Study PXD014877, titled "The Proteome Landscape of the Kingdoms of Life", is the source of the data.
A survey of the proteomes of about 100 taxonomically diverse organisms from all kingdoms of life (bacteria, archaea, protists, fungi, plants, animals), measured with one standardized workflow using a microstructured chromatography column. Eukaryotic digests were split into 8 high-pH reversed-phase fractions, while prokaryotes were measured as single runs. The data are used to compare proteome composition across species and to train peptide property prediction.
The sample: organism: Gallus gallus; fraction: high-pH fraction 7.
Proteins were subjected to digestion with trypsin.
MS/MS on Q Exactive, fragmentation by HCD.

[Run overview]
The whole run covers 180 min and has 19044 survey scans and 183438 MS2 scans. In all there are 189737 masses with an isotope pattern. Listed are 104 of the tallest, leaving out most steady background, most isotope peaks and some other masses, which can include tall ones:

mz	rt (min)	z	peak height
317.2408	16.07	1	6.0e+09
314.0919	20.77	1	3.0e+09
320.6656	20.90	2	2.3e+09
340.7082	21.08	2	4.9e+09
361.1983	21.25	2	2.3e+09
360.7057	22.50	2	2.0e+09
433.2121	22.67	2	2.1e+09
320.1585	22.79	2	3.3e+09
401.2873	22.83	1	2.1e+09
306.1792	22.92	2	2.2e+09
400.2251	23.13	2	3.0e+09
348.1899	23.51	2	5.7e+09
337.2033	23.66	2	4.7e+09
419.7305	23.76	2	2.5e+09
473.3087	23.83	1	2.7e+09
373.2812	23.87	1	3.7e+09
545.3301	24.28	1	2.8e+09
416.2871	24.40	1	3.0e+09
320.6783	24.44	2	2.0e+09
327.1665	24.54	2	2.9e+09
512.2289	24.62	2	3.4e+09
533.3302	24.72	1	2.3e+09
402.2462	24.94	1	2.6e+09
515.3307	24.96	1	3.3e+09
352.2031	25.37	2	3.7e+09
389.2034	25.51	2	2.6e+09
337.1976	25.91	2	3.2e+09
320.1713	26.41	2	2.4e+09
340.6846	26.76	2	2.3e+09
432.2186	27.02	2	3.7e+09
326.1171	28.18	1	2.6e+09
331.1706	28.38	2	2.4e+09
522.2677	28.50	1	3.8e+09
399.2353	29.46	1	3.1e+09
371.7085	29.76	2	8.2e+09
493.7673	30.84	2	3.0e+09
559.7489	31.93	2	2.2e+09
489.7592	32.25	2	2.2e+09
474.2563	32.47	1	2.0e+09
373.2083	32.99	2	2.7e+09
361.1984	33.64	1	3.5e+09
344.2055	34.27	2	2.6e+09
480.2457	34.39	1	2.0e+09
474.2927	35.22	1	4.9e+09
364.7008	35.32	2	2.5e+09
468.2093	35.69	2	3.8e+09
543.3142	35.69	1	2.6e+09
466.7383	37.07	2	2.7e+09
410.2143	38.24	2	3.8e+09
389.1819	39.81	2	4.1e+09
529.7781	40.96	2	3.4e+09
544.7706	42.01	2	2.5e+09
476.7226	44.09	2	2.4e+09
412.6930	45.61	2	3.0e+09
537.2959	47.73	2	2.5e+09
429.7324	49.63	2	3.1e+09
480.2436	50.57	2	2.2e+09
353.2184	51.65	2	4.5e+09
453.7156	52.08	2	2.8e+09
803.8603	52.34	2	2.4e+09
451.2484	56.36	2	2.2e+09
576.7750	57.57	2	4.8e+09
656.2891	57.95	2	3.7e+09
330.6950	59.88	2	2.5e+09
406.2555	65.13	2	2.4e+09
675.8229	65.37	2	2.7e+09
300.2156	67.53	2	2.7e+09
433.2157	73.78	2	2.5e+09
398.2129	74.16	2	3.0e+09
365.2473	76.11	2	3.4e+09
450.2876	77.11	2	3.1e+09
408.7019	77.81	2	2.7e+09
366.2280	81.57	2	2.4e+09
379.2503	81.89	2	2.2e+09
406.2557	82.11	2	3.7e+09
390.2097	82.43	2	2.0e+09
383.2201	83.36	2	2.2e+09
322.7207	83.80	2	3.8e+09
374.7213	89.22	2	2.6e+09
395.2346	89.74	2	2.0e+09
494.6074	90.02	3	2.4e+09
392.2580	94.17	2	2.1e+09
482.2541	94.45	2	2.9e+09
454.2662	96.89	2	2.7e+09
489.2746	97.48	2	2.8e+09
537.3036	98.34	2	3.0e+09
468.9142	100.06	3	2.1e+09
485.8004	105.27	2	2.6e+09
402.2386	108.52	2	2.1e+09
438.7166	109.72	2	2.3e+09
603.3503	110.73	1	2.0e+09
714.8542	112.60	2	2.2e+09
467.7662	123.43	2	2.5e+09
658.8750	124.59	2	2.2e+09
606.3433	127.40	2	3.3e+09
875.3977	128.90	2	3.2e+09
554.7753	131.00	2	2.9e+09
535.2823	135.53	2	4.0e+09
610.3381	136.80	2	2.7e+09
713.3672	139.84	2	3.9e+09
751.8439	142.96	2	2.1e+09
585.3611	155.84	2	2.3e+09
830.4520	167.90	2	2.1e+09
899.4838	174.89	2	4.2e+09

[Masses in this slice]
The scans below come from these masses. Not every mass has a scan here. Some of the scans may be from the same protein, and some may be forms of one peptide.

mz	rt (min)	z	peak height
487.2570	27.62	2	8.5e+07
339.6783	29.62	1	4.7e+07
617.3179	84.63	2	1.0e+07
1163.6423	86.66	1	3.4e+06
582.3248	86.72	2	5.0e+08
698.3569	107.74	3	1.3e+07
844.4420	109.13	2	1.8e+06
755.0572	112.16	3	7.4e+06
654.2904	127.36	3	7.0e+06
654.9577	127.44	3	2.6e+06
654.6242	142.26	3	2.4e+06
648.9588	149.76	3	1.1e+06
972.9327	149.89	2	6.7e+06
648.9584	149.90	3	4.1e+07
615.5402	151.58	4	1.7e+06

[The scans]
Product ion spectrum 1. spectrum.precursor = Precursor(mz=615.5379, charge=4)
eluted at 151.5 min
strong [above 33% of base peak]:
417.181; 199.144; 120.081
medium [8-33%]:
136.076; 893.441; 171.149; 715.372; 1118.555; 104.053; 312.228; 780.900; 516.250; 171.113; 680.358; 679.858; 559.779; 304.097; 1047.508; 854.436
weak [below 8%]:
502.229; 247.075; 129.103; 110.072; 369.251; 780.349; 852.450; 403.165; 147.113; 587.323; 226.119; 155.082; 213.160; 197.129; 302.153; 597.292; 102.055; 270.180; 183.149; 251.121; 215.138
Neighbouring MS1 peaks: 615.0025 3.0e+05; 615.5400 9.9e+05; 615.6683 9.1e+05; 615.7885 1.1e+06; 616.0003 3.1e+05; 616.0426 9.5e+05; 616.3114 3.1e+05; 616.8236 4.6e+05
Labelled peaks: y(1) +K (147.113), y(11)^2 (679.858), y(12)^2 +A (715.372), y(13)^2 +M (780.900), y(14)^2 +F (854.436), b(2) +MD (247.075), b(3) +G (304.097), y(1)-H2O (129.103), imm. E (102.055), imm. M (104.053), imm. H (110.072), imm. F (120.081), imm. Y (136.076), y(11)^2 isotope (680.358)
Rank 1: MDGGEYVFMAGEFNHLK[+57.0215]EVTK - 0.20 / MDGGEYVFMAGEFNH[+57.0215]LKEVTK - 0.10
The peaks do not settle the modification site.
From: 2,4-dienoyl-CoA reductase [(3E)-enoyl-CoA-producing], mitochondrial (DECR1, A0A8V0YG03), if the peptide is right

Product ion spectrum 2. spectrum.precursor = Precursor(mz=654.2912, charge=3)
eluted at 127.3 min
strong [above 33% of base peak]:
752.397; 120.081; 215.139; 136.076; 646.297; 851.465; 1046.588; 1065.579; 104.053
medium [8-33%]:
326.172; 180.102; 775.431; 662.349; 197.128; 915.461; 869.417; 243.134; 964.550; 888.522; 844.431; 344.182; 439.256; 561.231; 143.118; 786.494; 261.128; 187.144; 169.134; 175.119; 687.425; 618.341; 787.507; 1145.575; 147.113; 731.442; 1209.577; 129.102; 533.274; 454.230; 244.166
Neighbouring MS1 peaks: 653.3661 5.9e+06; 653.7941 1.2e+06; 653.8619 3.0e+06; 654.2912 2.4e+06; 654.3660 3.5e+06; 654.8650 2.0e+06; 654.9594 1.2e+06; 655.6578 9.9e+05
Labelled peaks: y(1) +K (147.113), y(7) (844.431), y(8) +A (915.461), y(10) +FM[+15.9949] (1209.577), y(1)-H2O (129.102), y(10)-CH4SO (1145.575), imm. M (104.053), imm. F (120.081), imm. Y (136.076)
Rank 1: MDGGEYVFM[+15.9949]AGEFNHLK - 0.90
From: 2,4-dienoyl-CoA reductase [(3E)-enoyl-CoA-producing], mitochondrial (DECR1, A0A8V0YG03)
Probably co-isolated: ELTLVGLQYSGK (2+, m/z 654.36): b(2) (243.134), b(3) (344.182), y(4) (454.230), y(7) (752.397), y(8) (851.465), y(9) (964.550)

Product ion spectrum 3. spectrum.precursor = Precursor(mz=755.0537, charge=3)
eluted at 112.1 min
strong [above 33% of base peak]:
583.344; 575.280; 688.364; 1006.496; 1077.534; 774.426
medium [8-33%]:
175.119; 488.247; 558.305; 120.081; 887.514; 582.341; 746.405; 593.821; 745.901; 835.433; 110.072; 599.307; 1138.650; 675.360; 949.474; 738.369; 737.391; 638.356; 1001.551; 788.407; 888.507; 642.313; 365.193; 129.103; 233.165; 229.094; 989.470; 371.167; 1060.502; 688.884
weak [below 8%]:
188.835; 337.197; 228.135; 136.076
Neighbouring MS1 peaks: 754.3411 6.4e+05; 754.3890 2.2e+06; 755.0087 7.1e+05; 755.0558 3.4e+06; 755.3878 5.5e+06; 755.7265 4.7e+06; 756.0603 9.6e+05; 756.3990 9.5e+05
Labelled peaks: y(1) +R (175.119), y(4) +PSE (488.247), y(5) +S (575.280), y(6) +I (688.364), y(7) +F (835.433), y(8) +N (949.474), y(9) +G (1006.496), y(10) +A (1077.534), b(3) +VAG (228.135), b(4) +H (365.193), b(7) +PNV (675.360), b(8) +V (774.426), b(9) +I (887.514), b(10) +N (1001.551), b(11)^2 +N (558.305), b(12)^2 +A (593.821), b(16)^2 (788.407), y(9)-NH3 (989.470), y(10)-NH3 (1060.502), a(4) (337.197), int NN (229.094), int NNAA (371.167), imm. H (110.072), imm. F (120.081)
Rank 1: VAGHPNVVINNAAGNFISPSER - 0.99
From: 2,4-dienoyl-CoA reductase [(3E)-enoyl-CoA-producing], mitochondrial (DECR1, A0A8V0YG03)

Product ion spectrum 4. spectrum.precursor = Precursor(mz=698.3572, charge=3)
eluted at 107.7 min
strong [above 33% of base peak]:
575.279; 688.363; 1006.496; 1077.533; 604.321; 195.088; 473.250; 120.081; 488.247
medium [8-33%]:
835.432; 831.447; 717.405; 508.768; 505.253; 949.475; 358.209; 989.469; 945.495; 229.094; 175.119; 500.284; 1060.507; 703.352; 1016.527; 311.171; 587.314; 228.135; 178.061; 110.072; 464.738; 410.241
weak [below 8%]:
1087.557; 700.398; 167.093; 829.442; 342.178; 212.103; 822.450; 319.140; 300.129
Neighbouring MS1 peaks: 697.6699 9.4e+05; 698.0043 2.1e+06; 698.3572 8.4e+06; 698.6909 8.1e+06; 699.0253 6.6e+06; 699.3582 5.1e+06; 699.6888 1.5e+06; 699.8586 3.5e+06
Against scan 3, this peptide measures about 170.09 Da lighter. Shared peaks include scan 3's y(1), y(4), y(5), y(6), y(7), y(8), y(9) and y(10). Moved by the same mass, divided by the ion's charge: scan 3's b(10) to 831.447 (b(8) here), b(11)^2 to 473.250 (b(9)^2 here), b(12)^2 to 508.768 (b(10)^2 here), b(16)^2 to 703.352 (b(14)^2 here).
Labelled peaks: y(1) +R (175.119), y(4) +PSE (488.247), y(5) +S (575.279), y(6) +I (688.363), y(7) +F (835.432), y(8) +N (949.475), y(9) +G (1006.496), y(10) +A (1077.533), b(2) +GH (195.088), b(5) +PNV (505.253), b(6) +V (604.321), b(7) +I (717.405), b(8) +N (831.447), b(9) +N (945.495), b(9)^2 (473.250), b(10) +A (1016.527), b(10)^2 (508.768), b(11) +A (1087.557), b(14)^2 +GNF (703.352), y(9)-NH3 (989.469), y(10)-NH3 (1060.507), b(9)-NH3^2 (464.738), a(2) (167.093), int PN (212.103), int IN (228.135), int NN (229.094), int NNA (300.129), int PNV (311.171), int GNF (319.140), int INN (342.178), int PNVV (410.241), imm. H (110.072), imm. F (120.081)
Rank 1: GHPNVVINNAAGNFISPSER - 0.99
From: 2,4-dienoyl-CoA reductase [(3E)-enoyl-CoA-producing], mitochondrial (DECR1, A0A8V0YG03)

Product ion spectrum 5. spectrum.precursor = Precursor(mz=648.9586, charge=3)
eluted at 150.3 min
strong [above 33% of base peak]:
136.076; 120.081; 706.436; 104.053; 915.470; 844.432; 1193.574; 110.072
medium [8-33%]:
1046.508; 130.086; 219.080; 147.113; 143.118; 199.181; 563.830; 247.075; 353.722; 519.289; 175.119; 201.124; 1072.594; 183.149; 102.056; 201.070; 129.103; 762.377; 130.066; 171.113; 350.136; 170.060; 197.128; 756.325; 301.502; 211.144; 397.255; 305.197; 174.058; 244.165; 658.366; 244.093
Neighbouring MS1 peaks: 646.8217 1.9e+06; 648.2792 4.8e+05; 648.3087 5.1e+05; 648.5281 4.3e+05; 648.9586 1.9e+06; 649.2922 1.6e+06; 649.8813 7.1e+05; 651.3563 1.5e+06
Against scan 2, the neutral mass is about 16.00 Da lighter. Recurring here: that scan's y(1), y(7) and y(8). Moved by the same mass: that scan's y(10) to 1193.574.
Labelled peaks: y(1) +K (147.113), y(3) +HL (397.255), y(5) +FN (658.366), y(7) +GE (844.432), y(8) +A (915.470), y(9) +M (1046.508), y(10) +F (1193.574), b(2) +MD (247.075), y(1)-H2O (129.103), y(1)-NH3 (130.086), a(2) (219.080), int GGE (244.093), int GEY (350.136), imm. E (102.056), imm. M (104.053), imm. H (110.072), imm. F (120.081), imm. Y (136.076)
Rank 1: MDGGEYVFMAGEFNHLK - 0.99
From: 2,4-dienoyl-CoA reductase [(3E)-enoyl-CoA-producing], mitochondrial (DECR1, A0A8V0YG03)

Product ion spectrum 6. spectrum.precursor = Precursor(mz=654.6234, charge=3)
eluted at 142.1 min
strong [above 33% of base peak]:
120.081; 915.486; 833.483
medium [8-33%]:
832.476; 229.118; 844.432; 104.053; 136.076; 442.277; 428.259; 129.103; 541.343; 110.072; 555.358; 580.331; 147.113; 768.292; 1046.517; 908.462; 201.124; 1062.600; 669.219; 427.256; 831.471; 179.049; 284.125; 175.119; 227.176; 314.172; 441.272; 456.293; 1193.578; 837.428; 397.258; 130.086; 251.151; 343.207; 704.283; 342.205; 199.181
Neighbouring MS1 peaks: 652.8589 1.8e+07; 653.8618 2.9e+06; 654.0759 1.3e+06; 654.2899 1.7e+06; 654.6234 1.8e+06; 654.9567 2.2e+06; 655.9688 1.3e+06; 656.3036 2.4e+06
Labelled peaks: y(1) +K (147.113), y(3) +HL (397.258), y(7) (844.432), y(8) +A (915.486), y(9) +M (1046.517), y(10) +F (1193.578), b(6) (669.219), b(7) +V (768.292), y(1)-H2O (129.103), y(1)-NH3 (130.086), int HL (251.151), imm. M (104.053), imm. H (110.072), imm. F (120.081), imm. Y (136.076)
Rank 1: M[+15.9949]DGGEYVFMAGEFNHLK with an M+1 precursor - 0.90
From: 2,4-dienoyl-CoA reductase [(3E)-enoyl-CoA-producing], mitochondrial (DECR1, A0A8V0YG03)

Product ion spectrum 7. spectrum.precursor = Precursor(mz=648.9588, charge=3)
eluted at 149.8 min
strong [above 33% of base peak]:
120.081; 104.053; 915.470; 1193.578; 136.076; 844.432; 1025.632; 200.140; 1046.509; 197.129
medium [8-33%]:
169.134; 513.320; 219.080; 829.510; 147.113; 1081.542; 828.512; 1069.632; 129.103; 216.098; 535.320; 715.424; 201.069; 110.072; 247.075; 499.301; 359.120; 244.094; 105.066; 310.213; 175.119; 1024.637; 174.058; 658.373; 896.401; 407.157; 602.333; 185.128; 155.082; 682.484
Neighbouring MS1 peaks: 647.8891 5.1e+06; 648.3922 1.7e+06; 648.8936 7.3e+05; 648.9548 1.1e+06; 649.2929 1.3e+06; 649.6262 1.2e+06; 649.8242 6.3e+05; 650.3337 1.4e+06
Same precursor as scan 5. Recurring here: scan 5's b(2), y(1), y(5), y(7), y(8), y(9) and y(10).
Labelled peaks: y(1) +K (147.113), y(5) (658.373), y(7) +GE (844.432), y(8) +A (915.470), y(9) +M (1046.509), y(10) +F (1193.578), b(2) +MD (247.075), y(1)-H2O (129.103), a(2) (219.080), int GGE (244.094), int DGGE (359.120), int GGEY (407.157), imm. M (104.053), imm. H (110.072), imm. F (120.081), imm. Y (136.076)
Rank 1: MDGGEYVFMAGEFNHLK - 0.90
From: 2,4-dienoyl-CoA reductase [(3E)-enoyl-CoA-producing], mitochondrial (DECR1, A0A8V0YG03)

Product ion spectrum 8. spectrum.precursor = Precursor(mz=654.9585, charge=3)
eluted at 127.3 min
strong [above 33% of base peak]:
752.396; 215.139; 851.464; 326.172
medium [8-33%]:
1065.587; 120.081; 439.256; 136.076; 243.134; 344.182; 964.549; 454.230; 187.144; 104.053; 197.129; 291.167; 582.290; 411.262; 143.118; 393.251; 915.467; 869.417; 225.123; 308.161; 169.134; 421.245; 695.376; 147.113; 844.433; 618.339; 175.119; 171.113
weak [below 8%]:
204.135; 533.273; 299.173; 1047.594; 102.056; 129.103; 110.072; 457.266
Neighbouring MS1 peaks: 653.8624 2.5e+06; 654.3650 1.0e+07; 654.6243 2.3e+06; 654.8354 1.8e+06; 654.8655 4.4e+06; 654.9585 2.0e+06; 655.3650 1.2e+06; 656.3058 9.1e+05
Labelled peaks: y(1) +K (147.113), y(7) (844.433), y(8) +A (915.467), y(1)-H2O (129.103), imm. E (102.056), imm. M (104.053), imm. H (110.072), imm. F (120.081), imm. Y (136.076)
Rank 1: MDGGEYVFM[+15.9949]AGEFNHLK with an M+2 precursor - 0.50 / M[+15.9949]DGGEYVFMAGEFNHLK with an M+2 precursor - 0.05
The peaks do not settle the modification site.
From: 2,4-dienoyl-CoA reductase [(3E)-enoyl-CoA-producing], mitochondrial (DECR1, A0A8V0YG03), if the peptide is right

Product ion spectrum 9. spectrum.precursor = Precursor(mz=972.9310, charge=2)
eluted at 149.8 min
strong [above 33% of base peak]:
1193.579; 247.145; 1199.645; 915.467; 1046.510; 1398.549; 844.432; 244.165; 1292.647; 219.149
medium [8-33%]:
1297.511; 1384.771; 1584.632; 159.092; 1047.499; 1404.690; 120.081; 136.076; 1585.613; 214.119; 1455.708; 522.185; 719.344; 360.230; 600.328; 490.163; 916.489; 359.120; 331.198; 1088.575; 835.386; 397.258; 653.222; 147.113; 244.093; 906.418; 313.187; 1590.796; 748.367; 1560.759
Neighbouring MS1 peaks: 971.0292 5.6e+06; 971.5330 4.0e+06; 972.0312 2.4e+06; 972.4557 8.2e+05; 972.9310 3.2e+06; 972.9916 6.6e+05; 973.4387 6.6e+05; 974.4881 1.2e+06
The same neutral mass as scan 5, at another charge and at about the same time. Shared peaks include scan 5's y(1), y(3), y(7), y(8), y(9) and y(10).
Labelled peaks: y(1) +K (147.113), y(3) +HL (397.258), y(7) (844.432), y(8) +A (915.467), y(9) +M (1046.510), y(10) +F (1193.579), y(11) +V (1292.647), y(12) +Y (1455.708), b(5) (490.163), b(6) +Y (653.222), int GGE (244.093), int DGGE (359.120), imm. F (120.081), imm. Y (136.076)
Rank 1: MDGGEYVFMAGEFNHLK - 0.99
From: 2,4-dienoyl-CoA reductase [(3E)-enoyl-CoA-producing], mitochondrial (DECR1, A0A8V0YG03)

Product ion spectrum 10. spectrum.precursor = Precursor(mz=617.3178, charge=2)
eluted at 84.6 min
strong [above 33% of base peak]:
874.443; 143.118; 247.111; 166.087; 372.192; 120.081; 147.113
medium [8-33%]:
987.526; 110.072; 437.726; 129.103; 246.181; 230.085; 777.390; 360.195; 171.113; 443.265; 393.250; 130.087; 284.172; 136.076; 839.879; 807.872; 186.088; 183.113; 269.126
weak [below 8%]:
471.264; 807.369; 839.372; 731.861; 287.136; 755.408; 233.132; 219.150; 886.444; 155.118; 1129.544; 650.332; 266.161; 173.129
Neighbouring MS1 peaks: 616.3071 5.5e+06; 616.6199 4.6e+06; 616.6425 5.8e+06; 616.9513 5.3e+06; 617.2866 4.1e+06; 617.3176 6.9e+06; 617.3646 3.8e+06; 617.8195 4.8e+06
Labelled peaks: y(1) +K (147.113), y(7) (777.390), y(8) +P (874.443), y(8)^2 (437.726), y(9) +L (987.526), b(2) +VM[+15.9949] (247.111), b(3) +L (360.195), y(1)-H2O (129.103), y(1)-NH3 (130.087), b(2)-CH4SO (183.113), b(4)-CH4SO (393.250), b(6)-H2O (650.332), int QG (186.088), imm. F (120.081)
Rank 1: VM[+15.9949]LPPNSFQGK - 0.90
From: 2,4-dienoyl-CoA reductase [(3E)-enoyl-CoA-producing], mitochondrial (DECR1, A0A8V0YG03)

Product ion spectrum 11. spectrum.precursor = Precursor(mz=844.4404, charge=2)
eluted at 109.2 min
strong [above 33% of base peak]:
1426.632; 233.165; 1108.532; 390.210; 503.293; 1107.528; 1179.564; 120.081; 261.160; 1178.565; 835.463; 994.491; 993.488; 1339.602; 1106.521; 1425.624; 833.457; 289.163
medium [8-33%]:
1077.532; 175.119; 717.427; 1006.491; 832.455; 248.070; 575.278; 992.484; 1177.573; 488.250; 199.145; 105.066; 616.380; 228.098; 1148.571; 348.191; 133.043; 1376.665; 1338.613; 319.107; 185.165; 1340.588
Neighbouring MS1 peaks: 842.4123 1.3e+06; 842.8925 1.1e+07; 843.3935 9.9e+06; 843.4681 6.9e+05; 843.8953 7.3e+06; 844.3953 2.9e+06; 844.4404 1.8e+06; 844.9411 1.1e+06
Against scan 4, this peptide measures about 405.18 Da lighter. Shared peaks include that scan's y(1), y(4), y(5), y(9) and y(10).
Labelled peaks: y(1) +R (175.119), y(4) +PSE (488.250), y(5) +S (575.278), y(9) (1006.491), y(10) +A (1077.532), y(11) +A (1148.571), y(13) +NN (1376.665), b(2) +VV (199.145), imm. F (120.081)
Rank 1: VVINNAAGNFISPSER - 0.99
From: 2,4-dienoyl-CoA reductase [(3E)-enoyl-CoA-producing], mitochondrial (DECR1, A0A8V0YG03)

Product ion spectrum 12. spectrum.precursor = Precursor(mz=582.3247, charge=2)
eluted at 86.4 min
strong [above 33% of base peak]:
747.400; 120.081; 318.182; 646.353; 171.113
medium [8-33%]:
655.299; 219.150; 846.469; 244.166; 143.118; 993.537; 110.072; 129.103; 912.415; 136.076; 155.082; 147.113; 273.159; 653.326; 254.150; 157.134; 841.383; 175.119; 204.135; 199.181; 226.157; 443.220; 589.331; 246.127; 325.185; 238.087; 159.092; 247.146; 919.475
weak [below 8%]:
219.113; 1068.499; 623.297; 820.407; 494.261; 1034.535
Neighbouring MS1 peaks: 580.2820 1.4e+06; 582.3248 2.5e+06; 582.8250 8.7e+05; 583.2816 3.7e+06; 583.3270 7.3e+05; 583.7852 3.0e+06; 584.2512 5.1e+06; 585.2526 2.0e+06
Labelled peaks: y(1) +K (147.113), y(2) +G (204.135), y(7) (589.331), y(8) +G (646.353), y(9) +T (747.400), y(10) +V (846.469), y(11) +F (993.537), b(2) +VA (171.113), b(3) +F (318.182), y(1)-H2O (129.103), a(2) (143.118), int AF (219.113), int FV-CO (219.150), int FV (247.146), imm. F (120.081)
Rank 1: VAFVTGGGTGIGK - 0.99
From: 2,4-dienoyl-CoA reductase [(3E)-enoyl-CoA-producing], mitochondrial (DECR1, A0A8V0YG03)

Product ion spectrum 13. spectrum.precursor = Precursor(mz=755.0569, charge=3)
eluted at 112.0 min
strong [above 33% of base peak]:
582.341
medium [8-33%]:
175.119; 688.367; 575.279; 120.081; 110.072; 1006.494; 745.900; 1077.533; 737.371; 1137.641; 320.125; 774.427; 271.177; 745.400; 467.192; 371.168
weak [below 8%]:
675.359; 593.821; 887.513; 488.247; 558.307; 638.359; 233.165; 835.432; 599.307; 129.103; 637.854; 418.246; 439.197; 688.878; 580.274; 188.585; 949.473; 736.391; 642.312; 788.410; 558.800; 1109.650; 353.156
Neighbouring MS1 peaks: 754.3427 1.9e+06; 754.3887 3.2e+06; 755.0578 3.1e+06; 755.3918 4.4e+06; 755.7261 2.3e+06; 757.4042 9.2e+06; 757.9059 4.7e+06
Same precursor as scan 3 and at about the same time. Shared peaks include scan 3's y(1), y(4), y(5), y(6), y(7), y(8), y(9) and y(10).
Labelled peaks: y(1) +R (175.119), y(4) +PSE (488.247), y(5) +S (575.279), y(6) +I (688.367), y(7) +F (835.432), y(8) +N (949.473), y(9) +G (1006.494), y(10) +A (1077.533), b(7) (675.359), b(8) +V (774.427), b(9) +I (887.513), b(11)^2 +NN (558.307), b(12)^2 +A (593.821), b(16)^2 (788.410), int NNAA (371.168), imm. H (110.072), imm. F (120.081)
Rank 1: VAGHPNVVINNAAGNFISPSER - 0.99
From: 2,4-dienoyl-CoA reductase [(3E)-enoyl-CoA-producing], mitochondrial (DECR1, A0A8V0YG03)

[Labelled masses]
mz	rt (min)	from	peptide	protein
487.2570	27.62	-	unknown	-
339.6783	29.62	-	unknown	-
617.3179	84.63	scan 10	VM[+15.9949]LPPNSFQGK	DECR1
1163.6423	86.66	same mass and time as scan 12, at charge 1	VAFVTGGGTGIGK	DECR1
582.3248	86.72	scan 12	VAFVTGGGTGIGK	DECR1
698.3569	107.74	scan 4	GHPNVVINNAAGNFISPSER	DECR1
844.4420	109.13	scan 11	VVINNAAGNFISPSER	DECR1
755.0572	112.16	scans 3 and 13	VAGHPNVVINNAAGNFISPSER	DECR1
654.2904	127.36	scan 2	MDGGEYVFM[+15.9949]AGEFNHLK	DECR1
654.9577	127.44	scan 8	MDGGEYVFM[+15.9949]AGEFNHLK with an M+2 precursor (uncertain)	DECR1, if the peptide is right
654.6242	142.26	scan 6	M[+15.9949]DGGEYVFMAGEFNHLK with an M+1 precursor	DECR1
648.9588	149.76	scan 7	MDGGEYVFMAGEFNHLK	DECR1
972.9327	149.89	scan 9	MDGGEYVFMAGEFNHLK	DECR1
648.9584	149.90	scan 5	MDGGEYVFMAGEFNHLK	DECR1
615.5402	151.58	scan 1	MDGGEYVFMAGEFNHLK[+57.0215]EVTK (only a guess)	DECR1, if the peptide is right

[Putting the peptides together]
- Scans 2, 3, 4, 5, 6, 7, 9, 10, 11, 12 and 13: 6 peptides of 2,4-dienoyl-CoA reductase [(3E)-enoyl-CoA-producing], mitochondrial (DECR1, A0A8V0YG03). These scans cover residues 78-101, 162-183 and 327-343 of its 363 residues. Scans 1 and 8 may belong here too.